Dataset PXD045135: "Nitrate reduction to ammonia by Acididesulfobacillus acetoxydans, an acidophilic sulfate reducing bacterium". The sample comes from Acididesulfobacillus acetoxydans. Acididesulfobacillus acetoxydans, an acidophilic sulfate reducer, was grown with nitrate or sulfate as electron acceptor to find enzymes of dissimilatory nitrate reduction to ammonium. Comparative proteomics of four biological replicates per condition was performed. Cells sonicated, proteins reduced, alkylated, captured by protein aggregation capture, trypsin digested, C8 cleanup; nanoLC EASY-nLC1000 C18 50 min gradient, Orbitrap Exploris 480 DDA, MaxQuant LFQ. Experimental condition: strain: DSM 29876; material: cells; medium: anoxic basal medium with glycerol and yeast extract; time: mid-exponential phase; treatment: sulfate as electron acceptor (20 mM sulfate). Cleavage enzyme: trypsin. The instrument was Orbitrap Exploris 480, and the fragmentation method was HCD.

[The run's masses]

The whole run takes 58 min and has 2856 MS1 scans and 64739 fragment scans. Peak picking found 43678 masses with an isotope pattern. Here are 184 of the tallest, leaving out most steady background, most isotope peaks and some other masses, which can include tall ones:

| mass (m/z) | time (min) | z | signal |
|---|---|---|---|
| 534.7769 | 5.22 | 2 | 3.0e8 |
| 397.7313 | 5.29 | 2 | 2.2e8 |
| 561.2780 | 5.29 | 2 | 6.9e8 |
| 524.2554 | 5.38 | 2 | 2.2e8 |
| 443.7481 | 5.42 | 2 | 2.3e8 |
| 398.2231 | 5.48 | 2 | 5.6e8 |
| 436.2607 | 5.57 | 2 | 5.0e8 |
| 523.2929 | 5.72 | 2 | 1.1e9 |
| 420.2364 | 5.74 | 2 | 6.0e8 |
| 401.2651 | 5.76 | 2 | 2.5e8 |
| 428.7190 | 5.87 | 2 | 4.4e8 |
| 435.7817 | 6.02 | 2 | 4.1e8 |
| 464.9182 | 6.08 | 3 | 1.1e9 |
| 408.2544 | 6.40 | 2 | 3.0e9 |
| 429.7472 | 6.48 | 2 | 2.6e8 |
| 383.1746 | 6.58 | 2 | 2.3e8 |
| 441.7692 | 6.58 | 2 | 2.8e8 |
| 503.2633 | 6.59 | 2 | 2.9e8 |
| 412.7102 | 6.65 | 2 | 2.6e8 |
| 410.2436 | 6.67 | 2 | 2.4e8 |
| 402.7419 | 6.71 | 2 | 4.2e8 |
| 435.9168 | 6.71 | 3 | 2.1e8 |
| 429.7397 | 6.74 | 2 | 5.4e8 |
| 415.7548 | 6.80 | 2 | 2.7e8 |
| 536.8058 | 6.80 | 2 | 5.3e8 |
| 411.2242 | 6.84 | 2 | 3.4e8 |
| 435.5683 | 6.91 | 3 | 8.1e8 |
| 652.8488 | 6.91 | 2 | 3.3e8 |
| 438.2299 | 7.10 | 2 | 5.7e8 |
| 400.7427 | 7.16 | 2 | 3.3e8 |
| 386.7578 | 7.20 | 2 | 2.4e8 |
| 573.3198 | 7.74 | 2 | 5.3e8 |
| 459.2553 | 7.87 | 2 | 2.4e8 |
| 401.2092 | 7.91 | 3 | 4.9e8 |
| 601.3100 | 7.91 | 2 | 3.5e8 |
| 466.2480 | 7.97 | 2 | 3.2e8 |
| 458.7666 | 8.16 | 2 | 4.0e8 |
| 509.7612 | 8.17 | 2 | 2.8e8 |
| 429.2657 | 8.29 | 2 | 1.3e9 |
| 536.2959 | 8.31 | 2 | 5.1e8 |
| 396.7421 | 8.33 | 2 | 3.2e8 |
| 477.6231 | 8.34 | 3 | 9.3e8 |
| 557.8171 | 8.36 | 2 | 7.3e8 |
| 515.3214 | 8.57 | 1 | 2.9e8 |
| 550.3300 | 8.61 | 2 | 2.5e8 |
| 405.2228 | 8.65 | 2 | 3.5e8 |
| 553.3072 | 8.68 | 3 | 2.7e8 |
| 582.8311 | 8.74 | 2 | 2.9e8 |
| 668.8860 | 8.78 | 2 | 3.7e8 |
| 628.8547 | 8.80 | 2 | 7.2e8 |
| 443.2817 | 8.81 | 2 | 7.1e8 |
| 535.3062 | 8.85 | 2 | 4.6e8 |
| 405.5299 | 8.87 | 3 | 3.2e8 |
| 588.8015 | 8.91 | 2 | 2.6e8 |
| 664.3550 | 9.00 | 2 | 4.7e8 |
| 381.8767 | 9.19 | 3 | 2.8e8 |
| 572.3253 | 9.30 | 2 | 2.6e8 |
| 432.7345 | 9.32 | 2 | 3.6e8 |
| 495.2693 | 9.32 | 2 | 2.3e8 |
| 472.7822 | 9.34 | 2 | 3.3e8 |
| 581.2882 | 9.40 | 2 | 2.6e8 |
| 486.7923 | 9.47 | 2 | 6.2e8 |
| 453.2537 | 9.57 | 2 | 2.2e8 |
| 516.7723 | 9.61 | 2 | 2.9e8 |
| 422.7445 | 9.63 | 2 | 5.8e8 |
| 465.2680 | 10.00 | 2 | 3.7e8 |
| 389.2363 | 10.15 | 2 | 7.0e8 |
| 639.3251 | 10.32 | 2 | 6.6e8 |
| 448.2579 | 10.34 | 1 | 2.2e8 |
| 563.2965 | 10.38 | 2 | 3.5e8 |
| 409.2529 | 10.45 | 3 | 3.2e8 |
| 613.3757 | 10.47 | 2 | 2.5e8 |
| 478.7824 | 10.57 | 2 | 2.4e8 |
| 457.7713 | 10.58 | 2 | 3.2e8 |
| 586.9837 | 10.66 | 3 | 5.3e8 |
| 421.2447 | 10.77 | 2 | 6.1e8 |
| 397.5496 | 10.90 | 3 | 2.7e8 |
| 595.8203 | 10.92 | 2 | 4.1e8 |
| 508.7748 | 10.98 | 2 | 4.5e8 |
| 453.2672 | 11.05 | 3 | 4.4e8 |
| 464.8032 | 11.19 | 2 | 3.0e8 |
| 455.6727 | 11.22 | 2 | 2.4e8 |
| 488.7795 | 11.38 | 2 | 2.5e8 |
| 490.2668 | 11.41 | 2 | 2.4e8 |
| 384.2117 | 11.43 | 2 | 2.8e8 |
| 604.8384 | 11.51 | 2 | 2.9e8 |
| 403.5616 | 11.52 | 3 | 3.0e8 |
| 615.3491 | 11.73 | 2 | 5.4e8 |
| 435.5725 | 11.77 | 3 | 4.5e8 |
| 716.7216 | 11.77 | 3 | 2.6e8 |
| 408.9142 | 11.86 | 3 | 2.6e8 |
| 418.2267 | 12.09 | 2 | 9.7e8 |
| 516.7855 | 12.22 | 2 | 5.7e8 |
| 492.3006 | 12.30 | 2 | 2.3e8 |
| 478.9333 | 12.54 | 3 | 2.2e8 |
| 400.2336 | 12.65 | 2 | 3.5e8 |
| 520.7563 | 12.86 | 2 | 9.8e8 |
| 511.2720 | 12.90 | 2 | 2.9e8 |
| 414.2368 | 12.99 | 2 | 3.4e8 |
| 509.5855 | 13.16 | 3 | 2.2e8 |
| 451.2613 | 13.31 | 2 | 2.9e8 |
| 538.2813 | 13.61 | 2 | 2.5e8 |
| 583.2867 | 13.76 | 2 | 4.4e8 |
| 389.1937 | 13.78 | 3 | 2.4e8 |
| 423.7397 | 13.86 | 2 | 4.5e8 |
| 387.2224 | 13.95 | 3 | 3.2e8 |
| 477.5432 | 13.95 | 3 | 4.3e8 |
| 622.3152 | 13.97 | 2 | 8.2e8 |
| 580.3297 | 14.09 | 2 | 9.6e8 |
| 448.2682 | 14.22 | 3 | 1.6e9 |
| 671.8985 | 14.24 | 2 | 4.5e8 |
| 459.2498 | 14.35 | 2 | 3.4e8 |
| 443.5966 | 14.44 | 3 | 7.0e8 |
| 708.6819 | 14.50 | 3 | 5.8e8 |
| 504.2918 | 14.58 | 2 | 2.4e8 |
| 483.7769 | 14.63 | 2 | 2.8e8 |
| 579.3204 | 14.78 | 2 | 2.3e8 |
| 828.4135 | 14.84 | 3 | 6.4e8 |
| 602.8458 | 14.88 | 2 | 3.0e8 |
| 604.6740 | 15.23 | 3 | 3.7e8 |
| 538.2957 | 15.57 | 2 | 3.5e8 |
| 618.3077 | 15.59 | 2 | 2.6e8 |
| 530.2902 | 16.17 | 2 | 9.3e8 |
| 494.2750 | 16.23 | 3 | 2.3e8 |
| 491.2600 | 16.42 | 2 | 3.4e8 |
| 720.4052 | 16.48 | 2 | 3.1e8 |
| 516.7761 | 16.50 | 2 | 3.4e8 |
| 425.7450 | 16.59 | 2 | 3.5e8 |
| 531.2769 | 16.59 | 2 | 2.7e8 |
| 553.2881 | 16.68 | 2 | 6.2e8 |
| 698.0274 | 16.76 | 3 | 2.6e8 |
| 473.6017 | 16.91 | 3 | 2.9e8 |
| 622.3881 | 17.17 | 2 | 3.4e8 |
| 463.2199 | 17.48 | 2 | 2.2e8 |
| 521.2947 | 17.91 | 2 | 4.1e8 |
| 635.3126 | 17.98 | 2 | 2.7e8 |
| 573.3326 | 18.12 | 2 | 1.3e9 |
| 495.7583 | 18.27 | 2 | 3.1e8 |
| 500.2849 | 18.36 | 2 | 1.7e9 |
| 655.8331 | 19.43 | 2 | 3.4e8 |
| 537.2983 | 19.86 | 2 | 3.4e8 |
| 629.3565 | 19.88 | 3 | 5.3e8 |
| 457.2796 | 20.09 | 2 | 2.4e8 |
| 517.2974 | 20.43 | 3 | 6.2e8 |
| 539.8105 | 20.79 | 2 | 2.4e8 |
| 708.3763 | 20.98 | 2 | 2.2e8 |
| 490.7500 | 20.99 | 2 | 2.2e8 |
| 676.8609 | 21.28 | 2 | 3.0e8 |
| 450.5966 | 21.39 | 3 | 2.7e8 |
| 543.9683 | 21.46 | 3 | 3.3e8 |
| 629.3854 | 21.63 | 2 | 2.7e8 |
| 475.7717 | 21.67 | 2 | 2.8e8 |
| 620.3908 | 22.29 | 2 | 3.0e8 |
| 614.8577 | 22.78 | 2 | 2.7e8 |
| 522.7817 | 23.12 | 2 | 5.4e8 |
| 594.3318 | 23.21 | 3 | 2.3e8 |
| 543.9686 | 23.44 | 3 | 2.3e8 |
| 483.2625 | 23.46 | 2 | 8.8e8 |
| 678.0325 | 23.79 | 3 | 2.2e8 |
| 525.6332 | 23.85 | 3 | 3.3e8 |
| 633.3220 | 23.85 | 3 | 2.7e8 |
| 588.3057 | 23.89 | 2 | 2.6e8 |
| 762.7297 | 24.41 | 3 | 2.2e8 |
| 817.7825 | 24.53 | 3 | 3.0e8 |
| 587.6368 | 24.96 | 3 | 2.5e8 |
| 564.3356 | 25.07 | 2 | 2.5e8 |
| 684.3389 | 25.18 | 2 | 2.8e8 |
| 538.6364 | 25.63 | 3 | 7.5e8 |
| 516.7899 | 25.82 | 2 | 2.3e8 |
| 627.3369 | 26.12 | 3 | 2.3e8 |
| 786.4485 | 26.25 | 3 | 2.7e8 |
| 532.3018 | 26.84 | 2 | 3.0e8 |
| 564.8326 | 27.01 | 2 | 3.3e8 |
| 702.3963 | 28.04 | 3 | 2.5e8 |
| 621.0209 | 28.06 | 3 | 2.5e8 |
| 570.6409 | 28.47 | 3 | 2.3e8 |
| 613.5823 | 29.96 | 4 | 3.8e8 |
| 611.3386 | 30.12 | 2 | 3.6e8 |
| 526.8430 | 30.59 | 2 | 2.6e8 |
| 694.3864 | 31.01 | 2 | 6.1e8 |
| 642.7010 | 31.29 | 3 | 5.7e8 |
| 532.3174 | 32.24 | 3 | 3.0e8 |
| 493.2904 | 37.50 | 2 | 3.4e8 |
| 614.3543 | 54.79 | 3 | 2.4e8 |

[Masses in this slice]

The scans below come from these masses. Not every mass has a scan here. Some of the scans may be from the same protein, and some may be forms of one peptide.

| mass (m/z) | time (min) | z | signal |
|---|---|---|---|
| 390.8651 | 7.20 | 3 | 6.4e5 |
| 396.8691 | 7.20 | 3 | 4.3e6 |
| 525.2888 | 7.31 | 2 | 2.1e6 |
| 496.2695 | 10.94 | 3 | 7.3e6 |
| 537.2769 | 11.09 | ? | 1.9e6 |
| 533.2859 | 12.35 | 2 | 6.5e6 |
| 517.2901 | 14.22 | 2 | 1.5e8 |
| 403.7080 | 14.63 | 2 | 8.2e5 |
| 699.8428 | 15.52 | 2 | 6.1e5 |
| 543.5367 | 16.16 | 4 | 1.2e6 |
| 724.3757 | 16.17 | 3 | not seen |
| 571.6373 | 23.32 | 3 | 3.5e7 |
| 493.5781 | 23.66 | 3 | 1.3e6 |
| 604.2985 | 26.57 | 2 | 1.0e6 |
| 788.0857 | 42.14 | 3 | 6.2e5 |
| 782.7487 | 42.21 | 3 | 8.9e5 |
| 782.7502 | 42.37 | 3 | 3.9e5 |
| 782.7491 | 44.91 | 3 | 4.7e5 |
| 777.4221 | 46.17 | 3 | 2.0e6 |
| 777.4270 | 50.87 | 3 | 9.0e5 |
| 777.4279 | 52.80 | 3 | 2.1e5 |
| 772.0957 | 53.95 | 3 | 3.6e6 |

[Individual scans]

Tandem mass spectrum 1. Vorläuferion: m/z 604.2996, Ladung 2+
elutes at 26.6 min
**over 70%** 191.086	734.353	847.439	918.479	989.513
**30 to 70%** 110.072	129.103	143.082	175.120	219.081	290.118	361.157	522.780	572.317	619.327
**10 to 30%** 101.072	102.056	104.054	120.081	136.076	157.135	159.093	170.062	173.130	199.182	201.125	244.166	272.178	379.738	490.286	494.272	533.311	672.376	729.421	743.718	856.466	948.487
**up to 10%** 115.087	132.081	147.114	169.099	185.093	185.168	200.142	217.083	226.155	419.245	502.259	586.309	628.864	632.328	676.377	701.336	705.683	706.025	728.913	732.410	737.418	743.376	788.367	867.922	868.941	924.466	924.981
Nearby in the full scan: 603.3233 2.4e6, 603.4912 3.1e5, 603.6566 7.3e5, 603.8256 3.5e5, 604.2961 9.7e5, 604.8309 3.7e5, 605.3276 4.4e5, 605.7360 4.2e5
Rank 1: SMAAIDEAMLR [near certain]
Protein: Lon protease (lon, A0A8S0WDQ5)
What each peak is:
imm E 102.056
imm M 104.054
internal AA-CO 115.087
internal AA 143.082
y1 175.120
a2 191.086
b2 219.081
b3 290.118
b4 361.157
y3 419.245
y4 490.286
y5 619.327
y6 734.353
y7 847.439
y8 918.479
y9 989.513

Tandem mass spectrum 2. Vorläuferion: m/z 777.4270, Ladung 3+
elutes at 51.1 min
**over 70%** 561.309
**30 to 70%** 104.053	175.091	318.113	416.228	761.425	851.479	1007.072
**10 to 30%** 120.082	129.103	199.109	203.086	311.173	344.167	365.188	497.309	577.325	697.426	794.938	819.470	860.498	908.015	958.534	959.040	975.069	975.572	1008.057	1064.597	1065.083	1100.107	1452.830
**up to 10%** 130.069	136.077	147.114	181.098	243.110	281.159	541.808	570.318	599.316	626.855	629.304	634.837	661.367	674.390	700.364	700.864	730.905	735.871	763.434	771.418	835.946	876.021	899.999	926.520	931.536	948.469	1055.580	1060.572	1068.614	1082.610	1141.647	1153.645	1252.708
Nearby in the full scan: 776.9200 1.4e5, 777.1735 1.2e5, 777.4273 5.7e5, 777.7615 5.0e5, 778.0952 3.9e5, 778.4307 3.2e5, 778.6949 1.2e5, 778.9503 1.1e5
Rank 1: MADPTIIQRIMEAVSIPVM(+15.99)AK [very likely]
Protein: Pyridoxal 5'-phosphate synthase subunit PdxS (pdxS, A0A8S0XAI0)
What each peak is:
imm M 104.053
y1-H2O 129.103
y1 147.114
a2 175.091
internal PT-H2O 181.098
internal PT 199.109
b2 203.086
y5++ 281.159
b3 318.113
internal PVM(+15.99) 344.167
y3 365.188
y5-CH4SO 497.309
y5 561.309
b10++ 570.318
b6 629.304
y6 674.390
y7-CH4SO 697.426
b12++ 700.364
b12++ 13C 700.864
y13++ 730.905
b13++ 735.871
y7 761.425
precursor-H2O+++ 771.418
y14++ 794.938
y15++ 851.479
y8 860.498
y16-CH4SO++ 876.021
y16++ 908.015
y9 931.536
y17++ 958.534
y17++ 13C 959.040
y18-CH4SO++ 975.069
y18-CH4SO++ 13C 975.572
y18++ 1007.072
y19-H2O++ 1055.580
y10 1060.572
y19++ 1064.597
y20++ 1100.107

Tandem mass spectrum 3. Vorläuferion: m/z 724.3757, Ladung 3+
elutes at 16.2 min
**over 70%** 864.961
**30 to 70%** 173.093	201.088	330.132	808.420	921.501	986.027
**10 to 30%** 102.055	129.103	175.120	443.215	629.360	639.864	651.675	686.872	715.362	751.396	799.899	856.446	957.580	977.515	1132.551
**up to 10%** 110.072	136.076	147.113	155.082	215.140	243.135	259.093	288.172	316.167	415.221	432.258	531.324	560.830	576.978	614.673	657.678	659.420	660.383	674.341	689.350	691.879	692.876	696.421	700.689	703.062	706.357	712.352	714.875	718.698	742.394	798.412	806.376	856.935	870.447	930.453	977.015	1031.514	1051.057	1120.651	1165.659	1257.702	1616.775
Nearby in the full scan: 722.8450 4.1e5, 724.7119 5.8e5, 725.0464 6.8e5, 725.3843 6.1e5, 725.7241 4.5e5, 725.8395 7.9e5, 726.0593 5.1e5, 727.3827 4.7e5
Rank 1: AEEILNEDHYGLQKVKER [near certain]
Protein: Lon protease (lon, A0A8S0WDQ5)
What each peak is:
imm E 102.055
imm H 110.072
imm Y 136.076
a2 173.093
y1 175.120
b2 201.088
internal EI-CO 215.140
internal EI 243.135
internal EE 259.093
b3 330.132
a4 415.221
y3 432.258
b4 443.215
y4 531.324
y9++ 560.830
y15+++ 614.673
y10++ 629.360
y5 659.420
y11++ 686.872
precursor-NH3+++ 718.698
y12-H2O++ 742.394
y12++ 751.396
y13-NH3++ 799.899
y13++ 808.420
y14-NH3++ 856.446
y14++ 864.961
b15++ 870.447
y15++ 921.501
y8 957.580
y16-H2O++ 977.015
y16-NH3++ 977.515
y16++ 986.027
y9 1120.651
y10 1257.702

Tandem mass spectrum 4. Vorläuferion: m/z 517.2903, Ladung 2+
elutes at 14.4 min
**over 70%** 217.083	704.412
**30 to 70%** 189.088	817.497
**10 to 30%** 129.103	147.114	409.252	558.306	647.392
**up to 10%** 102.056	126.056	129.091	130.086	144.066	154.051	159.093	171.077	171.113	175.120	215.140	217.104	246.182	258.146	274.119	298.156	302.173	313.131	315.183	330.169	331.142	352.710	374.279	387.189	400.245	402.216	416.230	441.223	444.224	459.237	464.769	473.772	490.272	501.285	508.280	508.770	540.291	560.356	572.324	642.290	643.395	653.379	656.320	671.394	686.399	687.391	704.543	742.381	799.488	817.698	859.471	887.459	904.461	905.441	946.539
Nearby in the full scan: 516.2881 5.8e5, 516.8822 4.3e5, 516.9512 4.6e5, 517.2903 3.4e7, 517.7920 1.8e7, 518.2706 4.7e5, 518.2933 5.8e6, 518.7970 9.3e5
Rank 1: SEIGSWKVK [near certain]
Protein: Pyridoxal 5'-phosphate synthase subunit PdxS (pdxS, A0A8S0XAI0)
What each peak is:
imm E 102.056
y1-H2O 129.103
y1-NH3 130.086
y1 147.114
imm W 159.093
internal IG 171.113
a2 189.088
b2 217.083
y2 246.182
internal IGS 258.146
internal SW 274.119
a3 302.173
internal GSW-H2O 313.131
internal WK 315.183
b3 330.169
internal GSW 331.142
y6++ 352.710
y3 374.279
b4 387.189
y7-H2O++ 400.245
internal SWK 402.216
y7++ 409.252
internal IGSW 444.224
internal GSWK 459.237
y8-H2O++ 464.769
y8++ 473.772
internal SWKV 501.285
precursor-H2O++ 508.280
y4 560.356
b6-H2O 642.290
y5 647.392
y6-H2O 686.399
y6-NH3 687.391
y6 704.412
y7-H2O 799.488
y7 817.497
a8 859.471
b8 887.459
y8 946.539

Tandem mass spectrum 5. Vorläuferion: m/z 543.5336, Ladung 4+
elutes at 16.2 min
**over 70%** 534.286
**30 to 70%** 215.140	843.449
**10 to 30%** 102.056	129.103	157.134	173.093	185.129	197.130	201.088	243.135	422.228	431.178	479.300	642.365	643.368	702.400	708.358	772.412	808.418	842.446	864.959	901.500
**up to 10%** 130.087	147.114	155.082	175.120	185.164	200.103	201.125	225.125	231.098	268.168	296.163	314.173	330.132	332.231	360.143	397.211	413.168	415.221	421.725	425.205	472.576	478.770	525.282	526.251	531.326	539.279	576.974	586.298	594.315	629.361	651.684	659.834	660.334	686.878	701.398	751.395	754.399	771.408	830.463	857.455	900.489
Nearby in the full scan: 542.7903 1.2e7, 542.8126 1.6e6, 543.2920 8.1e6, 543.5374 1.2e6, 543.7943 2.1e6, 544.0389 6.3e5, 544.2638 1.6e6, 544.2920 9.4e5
Same neutral mass as scan 3, at another charge and at about the same time. Shared peaks include that scan's b3, y1, y4, y10++, y11++, y12++, y13++ and y14++.
Rank 1: AEEILNEDHYGLQKVKER [near certain]
Protein: Lon protease (lon, A0A8S0WDQ5)
What each peak is:
imm E 102.056
a2 173.093
y1 175.120
b2 201.088
b3 330.132
b4-H2O 425.205
y8++ 479.300
y4 531.326
y13+++ 539.279
y14+++ 576.974
y10++ 629.361
y11++ 686.878
y12++ 751.395
y13++ 808.418
y14++ 864.959
Looks chimeric with: ELAEYFGKK/2 at m/z 542.79, with y1 147.114, b2 243.135, b3 314.173, y3 332.231, y5 642.365, y6 771.408, y7 842.446

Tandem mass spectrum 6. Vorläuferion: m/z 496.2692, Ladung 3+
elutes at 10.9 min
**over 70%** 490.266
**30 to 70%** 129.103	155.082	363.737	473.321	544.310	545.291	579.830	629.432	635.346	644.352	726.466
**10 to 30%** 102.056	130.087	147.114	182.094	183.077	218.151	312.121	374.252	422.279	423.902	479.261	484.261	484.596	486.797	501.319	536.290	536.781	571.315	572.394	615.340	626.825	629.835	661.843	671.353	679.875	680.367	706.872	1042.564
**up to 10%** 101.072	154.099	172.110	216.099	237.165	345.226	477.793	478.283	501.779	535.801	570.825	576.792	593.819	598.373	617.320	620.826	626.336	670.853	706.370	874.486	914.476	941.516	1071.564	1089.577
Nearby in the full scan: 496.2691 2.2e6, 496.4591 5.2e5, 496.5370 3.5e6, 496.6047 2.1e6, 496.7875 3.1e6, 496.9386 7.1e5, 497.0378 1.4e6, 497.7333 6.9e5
Rank 1: QAEADELREKVAK [near certain]
Protein: Lon protease (lon, A0A8S0WDQ5)
What each peak is:
a1 101.072
imm E 102.056
y1-H2O 129.103
y1-NH3 130.087
y1 147.114
a2 172.110
b2-H2O 182.094
b2-NH3 183.077
y2 218.151
b3-NH3 312.121
y7++ 422.279
y8-H2O++ 477.793
y8-NH3++ 478.283
y8++ 486.797
precursor-H2O+++ 490.266
y9-NH3++ 535.801
y9++ 544.310
y10-H2O++ 570.825
y10-NH3++ 571.315
b10-H2O++ 576.792
y10++ 579.830
y11-H2O++ 635.346
y11++ 644.352
b12-H2O++ 661.843
b12++ 670.853
y12-NH3++ 671.353
y12++ 679.875
Looks chimeric with: TNKYRPIESPAPGVVARK/4 at m/z 496.54, with b2 216.099, y3 374.252, y4 473.321, y5 572.394, y7 726.466, b9 1089.577

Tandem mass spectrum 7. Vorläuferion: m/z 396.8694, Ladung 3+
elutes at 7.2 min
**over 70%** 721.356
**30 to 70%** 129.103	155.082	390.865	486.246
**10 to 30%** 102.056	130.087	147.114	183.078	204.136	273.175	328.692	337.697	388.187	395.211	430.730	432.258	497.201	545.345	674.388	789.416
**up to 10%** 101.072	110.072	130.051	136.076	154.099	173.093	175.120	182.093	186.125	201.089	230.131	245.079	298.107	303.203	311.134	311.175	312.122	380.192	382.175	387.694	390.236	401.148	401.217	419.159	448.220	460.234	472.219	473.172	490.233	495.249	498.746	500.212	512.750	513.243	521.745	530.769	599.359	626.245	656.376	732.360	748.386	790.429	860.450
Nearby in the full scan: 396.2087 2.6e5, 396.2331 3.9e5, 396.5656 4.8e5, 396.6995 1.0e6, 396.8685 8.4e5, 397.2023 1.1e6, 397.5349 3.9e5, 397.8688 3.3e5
Compared with scan 6, this peptide measures about 298.20 Da lighter. Recurring here: scan 6's y1. Shifted by that mass, divided by the ion's charge: scan 6's b12++ to 521.745 (b9++ here), y7++ to 273.175 (y4++ here), y8++ to 337.697 (y5++ here), y9++ to 395.211 (y6++ here), y10++ to 430.730 (y7++ here).
Rank 1: QAEADELREK [near certain]
Protein: Lon protease (lon, A0A8S0WDQ5)
What each peak is:
a1 101.072
imm E 102.056
y1-H2O 129.103
y1-NH3 130.087
y1 147.114
internal AE-CO 173.093
b2-H2O 182.093
b2-NH3 183.078
internal AE 201.089
internal DE 245.079
y4++ 273.175
b3-H2O 311.134
b3-NH3 312.122
y5-H2O++ 328.692
y5++ 337.697
b4-H2O 382.175
precursor-H2O+++ 390.865
y6++ 395.211
y7++ 430.730
y3 432.258
b8-H2O++ 448.220
y8-H2O++ 486.246
y8++ 495.249
b5-H2O 497.201
b9++ 521.745
y9++ 530.769
y4 545.345
b6-H2O 626.245
y5-H2O 656.376
y5 674.388
y6 789.416
y7 860.450

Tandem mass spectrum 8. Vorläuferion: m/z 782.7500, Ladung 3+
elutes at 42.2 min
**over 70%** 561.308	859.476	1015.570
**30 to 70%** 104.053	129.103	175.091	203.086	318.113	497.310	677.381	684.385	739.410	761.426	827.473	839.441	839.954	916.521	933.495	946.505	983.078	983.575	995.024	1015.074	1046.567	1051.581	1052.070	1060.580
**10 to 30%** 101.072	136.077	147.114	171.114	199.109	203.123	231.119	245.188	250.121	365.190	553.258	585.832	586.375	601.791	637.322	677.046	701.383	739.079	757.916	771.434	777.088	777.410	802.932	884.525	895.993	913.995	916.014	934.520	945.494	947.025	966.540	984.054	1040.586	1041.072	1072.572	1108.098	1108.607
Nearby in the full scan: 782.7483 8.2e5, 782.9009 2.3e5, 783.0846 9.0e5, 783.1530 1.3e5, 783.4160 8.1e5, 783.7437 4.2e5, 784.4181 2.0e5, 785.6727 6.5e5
Compared with scan 2, the neutral mass is about 15.97 Da heavier. The peaks in common include scan 2's b2, b3, y1, y3, y5, y7 and y10. Moved by the same mass, divided by the ion's charge: that scan's y14++ to 802.932, y15++ to 859.476, y16++ to 916.014, y18++ to 1015.074, y19++ to 1072.572.
Rank 1: MADPTIIQRIM(+15.99)EAVSIPVM(+15.99)AK [near certain]
Protein: Pyridoxal 5'-phosphate synthase subunit PdxS (pdxS, A0A8S0XAI0)
What each peak is:
imm Q 101.072
imm M 104.053
y1-H2O 129.103
y1 147.114
a2 175.091
b2 203.086
b3 318.113
y3 365.190
y5-CH4SO 497.310
y5 561.308
y18+++ 677.046
y18+++ 13C 677.381
y7 761.426
y14++ 802.932
y15-CH4SO++ 827.473
y15++ 859.476
y16++ 916.014
y16++ 13C 916.521
y17++ 966.540
y18++ 1015.074
y18++ 13C 1015.570
y19-CH4SO++ 1040.586
y10 1060.580
y19++ 1072.572
y20++ 1108.098
y20++ 13C 1108.607

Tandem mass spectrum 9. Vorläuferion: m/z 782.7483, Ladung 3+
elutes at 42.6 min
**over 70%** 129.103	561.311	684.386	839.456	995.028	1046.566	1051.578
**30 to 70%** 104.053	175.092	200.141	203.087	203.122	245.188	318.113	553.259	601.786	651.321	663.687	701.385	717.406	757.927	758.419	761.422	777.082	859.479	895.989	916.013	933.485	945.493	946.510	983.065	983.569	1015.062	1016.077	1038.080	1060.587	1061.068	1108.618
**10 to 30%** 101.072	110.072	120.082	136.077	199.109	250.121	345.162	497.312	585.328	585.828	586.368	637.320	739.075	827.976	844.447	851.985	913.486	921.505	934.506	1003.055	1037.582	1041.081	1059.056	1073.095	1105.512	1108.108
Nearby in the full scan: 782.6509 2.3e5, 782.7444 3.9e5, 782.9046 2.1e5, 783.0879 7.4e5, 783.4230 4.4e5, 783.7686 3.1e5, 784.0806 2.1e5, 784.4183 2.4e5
The same precursor as scan 8 and at about the same time. The peaks in common include scan 8's b3, y5, y7, y10, y15++, y16++, y18++ and y20++.
Rank 1: MADPTIIQRIM(+15.99)EAVSIPVM(+15.99)AK [very likely]
Protein: Pyridoxal 5'-phosphate synthase subunit PdxS (pdxS, A0A8S0XAI0)
What each peak is:
imm Q 101.072
imm M 104.053
y1-H2O 129.103
a2 175.092
y2-H2O 200.141
b2 203.087
b3 318.113
y5-CH4SO 497.312
y5 561.311
y20+++ 739.075
y7 761.422
precursor-NH3+++ 777.082
y15++ 859.479
y16++ 916.013
b17-NH3++ 933.485
y18++ 1015.062
y10 1060.587
y20++ 1108.108
y20++ 13C 1108.618

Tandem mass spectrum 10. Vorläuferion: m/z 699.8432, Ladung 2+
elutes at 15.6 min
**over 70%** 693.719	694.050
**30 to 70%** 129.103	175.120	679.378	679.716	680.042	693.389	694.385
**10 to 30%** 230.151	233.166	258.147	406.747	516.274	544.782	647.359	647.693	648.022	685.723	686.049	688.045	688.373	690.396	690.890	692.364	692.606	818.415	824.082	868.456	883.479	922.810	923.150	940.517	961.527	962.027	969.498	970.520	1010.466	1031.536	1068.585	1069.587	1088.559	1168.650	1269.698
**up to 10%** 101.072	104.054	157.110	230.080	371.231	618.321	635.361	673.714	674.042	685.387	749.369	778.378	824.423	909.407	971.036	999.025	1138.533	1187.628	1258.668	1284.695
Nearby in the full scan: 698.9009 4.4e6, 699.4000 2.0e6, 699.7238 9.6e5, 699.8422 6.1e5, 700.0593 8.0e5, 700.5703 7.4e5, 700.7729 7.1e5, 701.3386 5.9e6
Rank 1: FLQTMQTSETGR [very likely]
Protein: Cobalamin import system permease protein BtuC (DEACI_0587, A0A8S0WVY3)
What each peak is:
imm Q 101.072
imm M 104.054
y1-H2O 157.110
y1 175.120
a2 233.166
b6 749.369
y7 778.378
y8 909.407
y9 1010.466
y10 1138.533

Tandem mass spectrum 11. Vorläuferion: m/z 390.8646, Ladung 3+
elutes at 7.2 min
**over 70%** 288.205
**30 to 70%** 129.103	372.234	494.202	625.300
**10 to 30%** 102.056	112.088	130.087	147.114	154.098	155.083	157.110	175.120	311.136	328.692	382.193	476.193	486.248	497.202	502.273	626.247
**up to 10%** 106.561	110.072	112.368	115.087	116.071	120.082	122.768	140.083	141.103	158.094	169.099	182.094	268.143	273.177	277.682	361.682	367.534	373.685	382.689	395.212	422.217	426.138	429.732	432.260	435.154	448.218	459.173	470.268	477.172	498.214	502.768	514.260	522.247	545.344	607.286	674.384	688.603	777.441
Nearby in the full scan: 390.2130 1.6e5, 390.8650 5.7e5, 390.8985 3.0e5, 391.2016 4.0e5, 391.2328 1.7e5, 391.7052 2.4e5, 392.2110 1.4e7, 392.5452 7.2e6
Relative to scan 7, this peptide measures about 18.01 Da lighter. The peaks in common include that scan's y1, y3, y4, y4++, y5 and y6++. Shifted by that mass, divided by the ion's charge: scan 7's y8++ to 486.248.
Rank 1: QAE(-18.01)ADELREK [likely] or QAEADE(-18.01)LREK [long shot] or QAEAD(-18.01)ELREK [long shot]
Protein: Lon protease (lon, A0A8S0WDQ5)
What each peak is for the first candidate:
imm E 102.056
imm R-NH3 112.088
y1-H2O 129.103
y1-NH3 130.087
y1 147.114
b2-H2O 182.094
y4++ 273.177
b3 311.136
y5-H2O++ 328.692
y6++ 395.212
y7-NH3++ 422.217
y3 432.260
b8++ 448.218
y8++ 486.248
b5 497.202
y4 545.344
b6 626.247
y5 674.384

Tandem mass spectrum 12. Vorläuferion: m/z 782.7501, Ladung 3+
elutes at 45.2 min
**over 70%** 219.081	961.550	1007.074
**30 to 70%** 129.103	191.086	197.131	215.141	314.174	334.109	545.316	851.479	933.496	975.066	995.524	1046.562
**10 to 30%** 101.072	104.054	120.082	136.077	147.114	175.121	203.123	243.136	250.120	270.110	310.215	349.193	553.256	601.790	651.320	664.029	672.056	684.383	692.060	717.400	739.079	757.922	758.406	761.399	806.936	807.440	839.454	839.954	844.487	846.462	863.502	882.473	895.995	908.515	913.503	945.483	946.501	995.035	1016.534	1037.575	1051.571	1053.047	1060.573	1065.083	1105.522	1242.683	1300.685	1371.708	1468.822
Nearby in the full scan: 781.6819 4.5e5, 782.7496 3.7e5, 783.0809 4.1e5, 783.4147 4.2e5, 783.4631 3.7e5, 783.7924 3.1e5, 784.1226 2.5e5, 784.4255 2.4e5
Relative to scan 2, the neutral mass is about 15.97 Da heavier. Shared peaks include that scan's y1, y15++ and y18++.
Rank 1: M(+15.99)ADPTIIQRIM(+15.99)EAVSIPVMAK [very likely]
Protein: Pyridoxal 5'-phosphate synthase subunit PdxS (pdxS, A0A8S0XAI0)
What each peak is:
imm Q 101.072
imm M 104.054
y1-H2O 129.103
y1 147.114
a2 191.086
b2 219.081
b3-CH4SO 270.110
internal IPV 310.215
b3 334.109
y3 349.193
y5 545.316
y15++ 851.479
y18-CH4SO++ 975.066
y18++ 1007.074

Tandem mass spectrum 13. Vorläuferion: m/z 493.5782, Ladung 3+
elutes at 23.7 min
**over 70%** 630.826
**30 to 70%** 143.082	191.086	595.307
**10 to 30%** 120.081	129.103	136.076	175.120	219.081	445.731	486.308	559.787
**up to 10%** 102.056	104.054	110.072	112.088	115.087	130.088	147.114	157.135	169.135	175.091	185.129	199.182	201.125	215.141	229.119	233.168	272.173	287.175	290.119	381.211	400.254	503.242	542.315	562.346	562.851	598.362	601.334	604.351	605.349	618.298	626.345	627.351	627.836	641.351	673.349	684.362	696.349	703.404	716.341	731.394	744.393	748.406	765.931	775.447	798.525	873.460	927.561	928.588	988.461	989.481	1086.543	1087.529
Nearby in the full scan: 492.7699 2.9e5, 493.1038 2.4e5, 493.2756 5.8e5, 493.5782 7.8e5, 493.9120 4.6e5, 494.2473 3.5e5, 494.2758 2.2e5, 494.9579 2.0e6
Relative to scan 1, this peptide measures about 271.13 Da heavier. The peaks in common include that scan's b2, b3 and y1.
Rank 1: SMAAIDEAMLRDR [near certain]
Protein: Lon protease (lon, A0A8S0WDQ5)
What each peak is:
imm E 102.056
imm M 104.054
imm R-NH3 112.088
internal AA-CO 115.087
internal AA 143.082
internal AI-CO 157.135
y1 175.120
internal AI 185.129
a2 191.086
internal ID-CO 201.125
b2 219.081
internal ID 229.119
b3 290.119
y6++ 381.211
y7++ 445.731
y8++ 503.242
y9++ 559.787
y10++ 595.307
y11++ 630.826
y5-NH3 673.349
y12++ 696.349
y6-NH3 744.393
y8-NH3 988.461

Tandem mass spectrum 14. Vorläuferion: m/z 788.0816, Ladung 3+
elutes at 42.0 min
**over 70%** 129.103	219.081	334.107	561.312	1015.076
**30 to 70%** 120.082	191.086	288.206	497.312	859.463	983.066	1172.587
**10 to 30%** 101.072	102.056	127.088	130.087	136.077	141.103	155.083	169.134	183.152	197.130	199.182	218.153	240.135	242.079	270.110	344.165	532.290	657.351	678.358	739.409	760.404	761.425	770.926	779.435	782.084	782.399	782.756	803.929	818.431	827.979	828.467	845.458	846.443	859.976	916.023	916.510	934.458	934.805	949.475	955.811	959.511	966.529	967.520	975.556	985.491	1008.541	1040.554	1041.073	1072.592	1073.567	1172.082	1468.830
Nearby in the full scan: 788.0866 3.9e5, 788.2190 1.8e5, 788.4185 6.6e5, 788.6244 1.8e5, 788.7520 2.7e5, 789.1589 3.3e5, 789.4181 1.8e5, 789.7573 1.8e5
Rank 1: M(+15.99)ADPTIIQRIMEAVSIPVM(+31.99)AK [long shot] or M(+15.99)ADPTIIQRIM(+31.99)EAVSIPVMAK [long shot]
Protein: Pyridoxal 5'-phosphate synthase subunit PdxS (pdxS, A0A8S0XAI0), if the peptide is right
What each peak is for the first candidate:
imm Q 101.072
imm E 102.056
y1-H2O 129.103
y1-NH3 130.087
b2-CH4SO 155.083
a2 191.086
y2 218.153
b2 219.081
b3-CH4SO 270.110
b3 334.107
y7-NH3 760.404
precursor-H2O+++ 782.084
precursor-NH3+++ 782.399
y15++ 859.463
y16++ 916.023
y17++ 966.529
y18++ 1015.076
y19++ 1072.592

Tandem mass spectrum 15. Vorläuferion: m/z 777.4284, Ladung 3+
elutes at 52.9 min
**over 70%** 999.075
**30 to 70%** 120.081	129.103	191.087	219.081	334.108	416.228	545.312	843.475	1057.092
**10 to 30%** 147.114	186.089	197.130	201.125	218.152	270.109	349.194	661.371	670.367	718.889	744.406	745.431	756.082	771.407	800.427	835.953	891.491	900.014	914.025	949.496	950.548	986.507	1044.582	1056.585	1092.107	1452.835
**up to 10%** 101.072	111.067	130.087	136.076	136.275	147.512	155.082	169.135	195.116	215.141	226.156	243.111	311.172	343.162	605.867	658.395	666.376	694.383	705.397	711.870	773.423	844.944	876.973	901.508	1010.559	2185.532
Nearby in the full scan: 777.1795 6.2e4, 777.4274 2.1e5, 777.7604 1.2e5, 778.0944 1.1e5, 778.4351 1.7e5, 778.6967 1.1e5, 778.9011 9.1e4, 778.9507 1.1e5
Relative to scan 12, the neutral mass is about 15.97 Da lighter. The peaks in common include scan 12's b2, b3, y1, y3 and y5. Moved by the same mass, divided by the ion's charge: scan 12's y18++ to 999.075.
Rank 1: M(+15.99)ADPTIIQRIMEAVSIPVMAK [very likely]
Protein: Pyridoxal 5'-phosphate synthase subunit PdxS (pdxS, A0A8S0XAI0)
What each peak is:
imm Q 101.072
y1-H2O 129.103
y1-NH3 130.087
y1 147.114
b2-CH4SO 155.082
internal PV-CO 169.135
a2 191.087
internal PV 197.130
y2-NH3 201.125
internal TI 215.141
y2 218.152
b2 219.081
b3-CH4SO 270.109
b3 334.108
y3 349.194
y5 545.312
y6 658.395
b7-CH4SO 694.383
y7 745.431
precursor-CH4SO+++ 756.082
precursor-H2O+++ 771.407
y15++ 843.475
y16++ 900.014
y17++ 950.548
y18++ 999.075
y10 1044.582
y19++ 1056.585
y19++ 13C 1057.092
y20++ 1092.107

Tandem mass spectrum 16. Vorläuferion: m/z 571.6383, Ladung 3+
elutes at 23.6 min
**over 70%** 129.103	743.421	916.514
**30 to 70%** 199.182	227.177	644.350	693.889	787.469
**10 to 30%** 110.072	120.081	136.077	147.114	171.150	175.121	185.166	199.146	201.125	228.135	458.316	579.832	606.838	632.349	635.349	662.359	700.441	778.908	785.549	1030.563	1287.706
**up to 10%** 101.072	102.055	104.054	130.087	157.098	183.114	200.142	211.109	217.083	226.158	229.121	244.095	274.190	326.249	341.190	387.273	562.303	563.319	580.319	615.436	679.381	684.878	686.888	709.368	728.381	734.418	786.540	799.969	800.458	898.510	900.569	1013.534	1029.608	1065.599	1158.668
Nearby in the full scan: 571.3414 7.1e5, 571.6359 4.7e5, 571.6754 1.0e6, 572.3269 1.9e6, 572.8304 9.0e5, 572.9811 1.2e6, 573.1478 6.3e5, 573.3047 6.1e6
Rank 1: GVTDQFEEYAKLGKK [very likely]
Protein: Lon protease (lon, A0A8S0WDQ5)
What each peak is:
imm Q 101.072
imm E 102.055
imm F 120.081
a2 129.103
y1-NH3 130.087
imm Y 136.077
y1 147.114
b2 157.098
y10++ 606.838
y11-NH3++ 662.359
y12++ 728.381
y13++ 778.908
y9 1065.599
Looks chimeric with: LLVVEEEDGLAKLRK/3 at m/z 571.34, with b2 227.177, b3 326.249, y5 615.436, y8 900.569, y9 1029.608, y11 1287.706

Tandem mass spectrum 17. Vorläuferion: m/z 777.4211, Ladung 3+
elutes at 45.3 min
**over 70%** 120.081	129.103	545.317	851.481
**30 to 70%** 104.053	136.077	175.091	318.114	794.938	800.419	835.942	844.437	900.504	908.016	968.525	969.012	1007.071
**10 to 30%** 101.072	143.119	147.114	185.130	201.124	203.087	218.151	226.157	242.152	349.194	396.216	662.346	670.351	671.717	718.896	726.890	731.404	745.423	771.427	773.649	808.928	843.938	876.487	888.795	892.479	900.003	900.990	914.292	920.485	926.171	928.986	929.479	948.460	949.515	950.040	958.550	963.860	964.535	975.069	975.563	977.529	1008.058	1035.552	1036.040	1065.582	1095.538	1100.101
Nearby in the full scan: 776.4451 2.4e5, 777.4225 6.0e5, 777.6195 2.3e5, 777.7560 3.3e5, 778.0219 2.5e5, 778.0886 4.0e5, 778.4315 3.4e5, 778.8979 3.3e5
Same precursor as scan 2, but 6 min earlier. A modification may sit on another residue here, which would move the fragments between the two sites. Shared peaks include that scan's b3, y1, y14++, y15++, y16++, y17++, y18++ and y20++.
Rank 1: MADPTIIQRIM(+15.99)EAVSIPVMAK [near certain]
Protein: Pyridoxal 5'-phosphate synthase subunit PdxS (pdxS, A0A8S0XAI0)
What each peak is:
imm Q 101.072
imm M 104.053
y1-H2O 129.103
y1 147.114
a2 175.091
y2-NH3 201.124
b2 203.087
y2 218.151
b3 318.114
y3 349.194
y5 545.317
y18+++ 671.717
y7 745.423
precursor-H2O+++ 771.427
y14++ 794.938
y15++ 851.481
y16++ 908.016
y17-NH3++ 950.040
y17++ 958.550
y18-CH4SO++ 975.069
y18-CH4SO++ 13C 975.563
y18++ 1007.071
y20++ 1100.101

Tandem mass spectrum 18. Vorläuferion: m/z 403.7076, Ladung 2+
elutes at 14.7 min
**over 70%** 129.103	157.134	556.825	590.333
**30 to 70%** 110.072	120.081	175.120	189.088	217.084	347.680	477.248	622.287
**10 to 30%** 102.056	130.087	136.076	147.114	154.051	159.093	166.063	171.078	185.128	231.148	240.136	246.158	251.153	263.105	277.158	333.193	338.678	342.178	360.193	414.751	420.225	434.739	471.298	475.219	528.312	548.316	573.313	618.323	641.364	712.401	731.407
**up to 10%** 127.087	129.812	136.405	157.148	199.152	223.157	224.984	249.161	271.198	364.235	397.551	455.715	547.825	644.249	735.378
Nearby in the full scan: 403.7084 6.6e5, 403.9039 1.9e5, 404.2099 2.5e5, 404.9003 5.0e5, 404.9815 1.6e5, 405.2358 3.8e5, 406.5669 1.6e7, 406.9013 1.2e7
Compared with scan 4, this peptide measures about 227.17 Da lighter. Shared peaks include scan 4's b2 and y1. Shifted by that mass, divided by the ion's charge: scan 4's y4 to 333.193 (y2 here), y5 to 420.225 (y3 here), y6 to 477.248 (y4 here), y7 to 590.333 (y5 here), y8++ to 360.193 (y6++ here).
Rank 1: SEIGSWK [very likely]
Protein: Pyridoxal 5'-phosphate synthase subunit PdxS (pdxS, A0A8S0XAI0)
What each peak is:
imm E 102.056
y1-H2O 129.103
y1-NH3 130.087
y1 147.114
imm W 159.093
a2 189.088
b2 217.084
y2 333.193
y6++ 360.193
y3 420.225
y4 477.248
y5-NH3 573.313
y5 590.333

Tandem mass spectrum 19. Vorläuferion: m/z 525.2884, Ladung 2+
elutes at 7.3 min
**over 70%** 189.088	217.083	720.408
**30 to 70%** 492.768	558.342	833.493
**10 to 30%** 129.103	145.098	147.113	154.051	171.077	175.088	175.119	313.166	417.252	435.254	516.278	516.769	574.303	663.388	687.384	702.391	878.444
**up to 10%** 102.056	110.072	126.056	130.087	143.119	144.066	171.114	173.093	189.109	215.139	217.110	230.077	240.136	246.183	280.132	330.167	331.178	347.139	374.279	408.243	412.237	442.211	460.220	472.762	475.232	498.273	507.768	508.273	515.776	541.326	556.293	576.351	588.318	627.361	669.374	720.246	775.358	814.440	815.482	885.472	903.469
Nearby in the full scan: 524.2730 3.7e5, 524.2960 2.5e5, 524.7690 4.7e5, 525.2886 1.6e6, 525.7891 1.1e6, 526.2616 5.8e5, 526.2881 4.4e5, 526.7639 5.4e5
Compared with scan 4, the neutral mass is about 16.00 Da heavier. Recurring here: scan 4's b2, b3, y1, y2 and y3. Moved by the same mass: scan 4's b8 to 903.469, y4 to 576.351, y5 to 663.388, y6 to 720.408, y7 to 833.493.
Rank 1: SEIGSW(+15.99)KVK [very likely]
Protein: Pyridoxal 5'-phosphate synthase subunit PdxS (pdxS, A0A8S0XAI0)
What each peak is:
imm E 102.056
y1-H2O 129.103
y1-NH3 130.087
internal IG-CO 143.119
y1 147.113
internal IG 171.114
a2 189.088
b2 217.083
y2 246.183
b3 330.167
internal W(+15.99)K 331.178
internal GSW(+15.99) 347.139
y3 374.279
y7-H2O++ 408.243
y7++ 417.252
internal IGSW(+15.99) 460.220
y8-H2O++ 472.762
internal GSW(+15.99)K 475.232
precursor-H2O++ 516.278
precursor-NH3++ 516.769
y4-H2O 558.342
y4 576.351
y5 663.388
y6-H2O 702.391
y6 720.408
y7-H2O 815.482
y7 833.493
b8 903.469

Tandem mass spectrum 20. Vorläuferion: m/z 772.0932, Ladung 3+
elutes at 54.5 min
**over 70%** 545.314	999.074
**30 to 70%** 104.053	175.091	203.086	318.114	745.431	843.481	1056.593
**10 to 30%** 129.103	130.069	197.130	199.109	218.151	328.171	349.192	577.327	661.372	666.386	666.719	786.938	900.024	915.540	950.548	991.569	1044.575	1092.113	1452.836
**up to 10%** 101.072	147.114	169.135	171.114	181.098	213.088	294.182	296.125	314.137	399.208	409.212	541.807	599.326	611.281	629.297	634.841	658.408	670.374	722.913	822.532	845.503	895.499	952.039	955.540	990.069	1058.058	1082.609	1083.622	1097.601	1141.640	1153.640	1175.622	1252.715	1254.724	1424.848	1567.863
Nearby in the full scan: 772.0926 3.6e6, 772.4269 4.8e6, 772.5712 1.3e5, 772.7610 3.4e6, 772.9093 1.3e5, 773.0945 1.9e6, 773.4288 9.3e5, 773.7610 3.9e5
Against scan 17, the neutral mass is about 15.98 Da lighter. Shared peaks include scan 17's b2, b3, y1, y2, y3, y5 and y7. Shifted by that mass, divided by the ion's charge: scan 17's y14++ to 786.938, y15++ to 843.481, y16++ to 900.024, y17++ to 950.548, y18++ to 999.074.
Rank 1: MADPTIIQRIMEAVSIPVMAK [very likely]
Protein: Pyridoxal 5'-phosphate synthase subunit PdxS (pdxS, A0A8S0XAI0)
What each peak is:
imm Q 101.072
imm M 104.053
y1-H2O 129.103
y1 147.114
internal PV-CO 169.135
internal AV 171.114
a2 175.091
internal PT-H2O 181.098
internal PV 197.130
internal PT 199.109
b2 203.086
internal DP 213.088
y2 218.151
internal DPT-H2O 296.125
internal DPT 314.137
b3 318.114
internal PVM 328.171
y3 349.192
internal PVMA 399.208
y5 545.314
b6 629.297
y18+++ 666.386
y18+++ 13C 666.719
y13++ 722.913
y7 745.431
y14++ 786.938
y15++ 843.481
y16++ 900.024
y9 915.540
y17++ 950.548
y18-H2O++ 990.069
y18++ 999.074
y10 1044.575
y19++ 1056.593
y20++ 1092.113
y11 1175.622

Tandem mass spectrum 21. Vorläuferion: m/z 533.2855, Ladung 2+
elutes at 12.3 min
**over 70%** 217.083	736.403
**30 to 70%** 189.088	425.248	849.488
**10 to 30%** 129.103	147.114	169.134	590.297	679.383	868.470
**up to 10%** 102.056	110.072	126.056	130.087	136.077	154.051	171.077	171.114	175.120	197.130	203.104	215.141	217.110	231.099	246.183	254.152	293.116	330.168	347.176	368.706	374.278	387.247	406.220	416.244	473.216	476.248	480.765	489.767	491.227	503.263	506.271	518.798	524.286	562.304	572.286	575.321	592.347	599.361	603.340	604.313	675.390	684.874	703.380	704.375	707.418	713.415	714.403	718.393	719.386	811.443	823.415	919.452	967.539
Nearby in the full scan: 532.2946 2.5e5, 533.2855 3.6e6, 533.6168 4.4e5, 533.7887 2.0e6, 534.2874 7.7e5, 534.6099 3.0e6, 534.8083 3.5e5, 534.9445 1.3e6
Compared with scan 4, the neutral mass is about 31.99 Da heavier. The peaks in common include that scan's b2, b3, y1, y2 and y3. Shifted by that mass, divided by the ion's charge: that scan's b8 to 919.452, y4 to 592.347, y5 to 679.383, y6 to 736.403, y6++ to 368.706.
Rank 1: SEIGSW(+31.99)KVK [very likely]
Protein: Pyridoxal 5'-phosphate synthase subunit PdxS (pdxS, A0A8S0XAI0)
What each peak is:
imm E 102.056
y1-H2O 129.103
y1-NH3 130.087
y1 147.114
internal IG 171.114
a2 189.088
b2 217.083
y2 246.183
b3 330.168
internal W(+31.99)K 347.176
y6++ 368.706
y3 374.278
y7-H2O++ 416.244
y7++ 425.248
y8-H2O++ 480.765
y8++ 489.767
internal GSW(+31.99)K 491.227
y4-NH3 575.321
y4 592.347
y5 679.383
y6-H2O 718.393
y6 736.403
y7 849.488
b8 919.452

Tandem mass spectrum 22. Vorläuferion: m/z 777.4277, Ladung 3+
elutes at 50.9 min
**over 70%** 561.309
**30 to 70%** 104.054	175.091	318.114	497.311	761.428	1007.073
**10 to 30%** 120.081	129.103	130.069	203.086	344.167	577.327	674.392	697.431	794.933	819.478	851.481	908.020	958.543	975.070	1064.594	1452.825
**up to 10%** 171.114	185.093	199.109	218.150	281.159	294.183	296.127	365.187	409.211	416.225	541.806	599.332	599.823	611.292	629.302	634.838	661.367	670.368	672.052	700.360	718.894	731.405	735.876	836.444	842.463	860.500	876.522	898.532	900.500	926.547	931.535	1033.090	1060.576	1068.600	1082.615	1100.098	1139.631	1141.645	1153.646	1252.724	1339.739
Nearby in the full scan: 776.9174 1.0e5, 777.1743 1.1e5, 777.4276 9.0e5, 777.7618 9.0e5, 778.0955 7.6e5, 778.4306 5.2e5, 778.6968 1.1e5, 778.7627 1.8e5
The same precursor as scan 2 and at about the same time. Recurring here: that scan's y10, y14++, y15++, y16++, y17++, y18++, y19++ and y20++.
Rank 1: MADPTIIQRIMEAVSIPVM(+15.99)AK [very likely]
Protein: Pyridoxal 5'-phosphate synthase subunit PdxS (pdxS, A0A8S0XAI0)
What each peak is:
imm M 104.054
y1-H2O 129.103
internal AV 171.114
a2 175.091
internal PT 199.109
b2 203.086
y2 218.150
y5++ 281.159
b3 318.114
internal PVM(+15.99) 344.167
y3 365.187
y5-CH4SO 497.311
y5 561.309
b6-H2O 611.292
b6 629.302
y6 674.392
y7-CH4SO 697.431
b12++ 700.360
b13++ 735.876
y7 761.428
y14++ 794.933
y15-CH4SO++ 819.478
y15-H2O++ 842.463
y15++ 851.481
y8 860.500
y16++ 908.020
y17-CH4SO++ 926.547
y9 931.535
y17++ 958.543
y18-CH4SO++ 975.070
y18++ 1007.073
y10 1060.576
y19++ 1064.594
y20++ 1100.098
b10 1139.631

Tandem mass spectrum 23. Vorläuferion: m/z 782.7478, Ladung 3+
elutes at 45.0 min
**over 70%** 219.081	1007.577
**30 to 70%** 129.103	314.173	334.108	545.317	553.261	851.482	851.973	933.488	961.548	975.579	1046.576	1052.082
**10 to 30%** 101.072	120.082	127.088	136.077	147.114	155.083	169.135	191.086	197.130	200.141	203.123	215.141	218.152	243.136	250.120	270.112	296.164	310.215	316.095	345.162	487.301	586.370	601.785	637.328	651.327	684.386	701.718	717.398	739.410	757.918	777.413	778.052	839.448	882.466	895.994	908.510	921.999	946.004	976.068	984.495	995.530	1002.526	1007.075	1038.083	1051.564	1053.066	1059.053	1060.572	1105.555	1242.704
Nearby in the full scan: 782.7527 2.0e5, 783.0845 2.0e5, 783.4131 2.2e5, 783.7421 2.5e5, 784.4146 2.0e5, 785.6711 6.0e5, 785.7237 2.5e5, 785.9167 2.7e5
The same precursor as scan 12 and at about the same time. Shared peaks include that scan's b2, b3, y1, y5, y15++ and y18++.
Rank 1: M(+15.99)ADPTIIQRIM(+15.99)EAVSIPVMAK [very likely]
Protein: Pyridoxal 5'-phosphate synthase subunit PdxS (pdxS, A0A8S0XAI0)
What each peak is:
imm Q 101.072
y1-H2O 129.103
y1 147.114
b2-CH4SO 155.083
a2 191.086
y2-H2O 200.141
y2 218.152
b2 219.081
b3-CH4SO 270.112
b3-H2O 316.095
b3 334.108
y5 545.317
y15++ 851.482
y18++ 1007.075
Looks chimeric with: MVNIAMHGHNPVLSEMVVAAAR/3 at m/z 783.08, with b3 345.162, y5 487.301, y6 586.370, y9 933.488, y10 1046.576, y12 1242.704

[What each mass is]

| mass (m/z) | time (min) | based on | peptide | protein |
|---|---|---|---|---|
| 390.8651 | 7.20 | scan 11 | QAE(-18.01)ADELREK (site uncertain) | lon |
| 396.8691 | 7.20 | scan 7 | QAEADELREK | lon |
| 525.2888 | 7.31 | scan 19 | SEIGSW(+15.99)KVK | pdxS |
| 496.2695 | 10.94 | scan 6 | QAEADELREKVAK | lon |
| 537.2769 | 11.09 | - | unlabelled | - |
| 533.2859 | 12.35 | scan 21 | SEIGSW(+31.99)KVK | pdxS |
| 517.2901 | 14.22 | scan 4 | SEIGSWKVK | pdxS |
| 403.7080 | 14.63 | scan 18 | SEIGSWK | pdxS |
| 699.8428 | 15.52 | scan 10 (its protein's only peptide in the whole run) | FLQTMQTSETGR | Cobalamin import system permease protein BtuC (A0A8S0WVY3) (rests on one peptide) |
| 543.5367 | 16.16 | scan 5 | AEEILNEDHYGLQKVKER | lon |
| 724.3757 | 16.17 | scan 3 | AEEILNEDHYGLQKVKER | lon |
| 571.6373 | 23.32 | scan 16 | GVTDQFEEYAKLGKK | lon |
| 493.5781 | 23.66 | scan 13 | SMAAIDEAMLRDR | lon |
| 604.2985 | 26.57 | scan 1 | SMAAIDEAMLR | lon |
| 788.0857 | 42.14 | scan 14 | M(+15.99)ADPTIIQRIMEAVSIPVM(+31.99)AK (only a guess) | pdxS, if the peptide is right |
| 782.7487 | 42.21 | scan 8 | MADPTIIQRIM(+15.99)EAVSIPVM(+15.99)AK | pdxS |
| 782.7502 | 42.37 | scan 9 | MADPTIIQRIM(+15.99)EAVSIPVM(+15.99)AK | pdxS |
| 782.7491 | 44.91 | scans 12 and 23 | M(+15.99)ADPTIIQRIM(+15.99)EAVSIPVMAK | pdxS |
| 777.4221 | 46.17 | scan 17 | MADPTIIQRIM(+15.99)EAVSIPVMAK | pdxS |
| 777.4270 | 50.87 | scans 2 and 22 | MADPTIIQRIMEAVSIPVM(+15.99)AK | pdxS |
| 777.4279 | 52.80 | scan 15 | M(+15.99)ADPTIIQRIMEAVSIPVMAK | pdxS |
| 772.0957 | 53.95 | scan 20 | MADPTIIQRIMEAVSIPVMAK | pdxS |

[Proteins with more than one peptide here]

- Scans 1, 3, 5, 6, 7, 11, 13 and 16: 6 peptides of Lon protease (lon, A0A8S0WDQ5). These scans cover residues 32-44, 130-144, 245-257 and 313-330 of its 804 residues.
- Scans 2, 4, 8, 9, 12, 15, 17, 18, 19, 20, 21, 22 and 23: 3 peptides of Pyridoxal 5'-phosphate synthase subunit PdxS (pdxS, A0A8S0XAI0). These scans cover residues 2-10 and 61-81 of its 294 residues. Scan 14 may belong here too.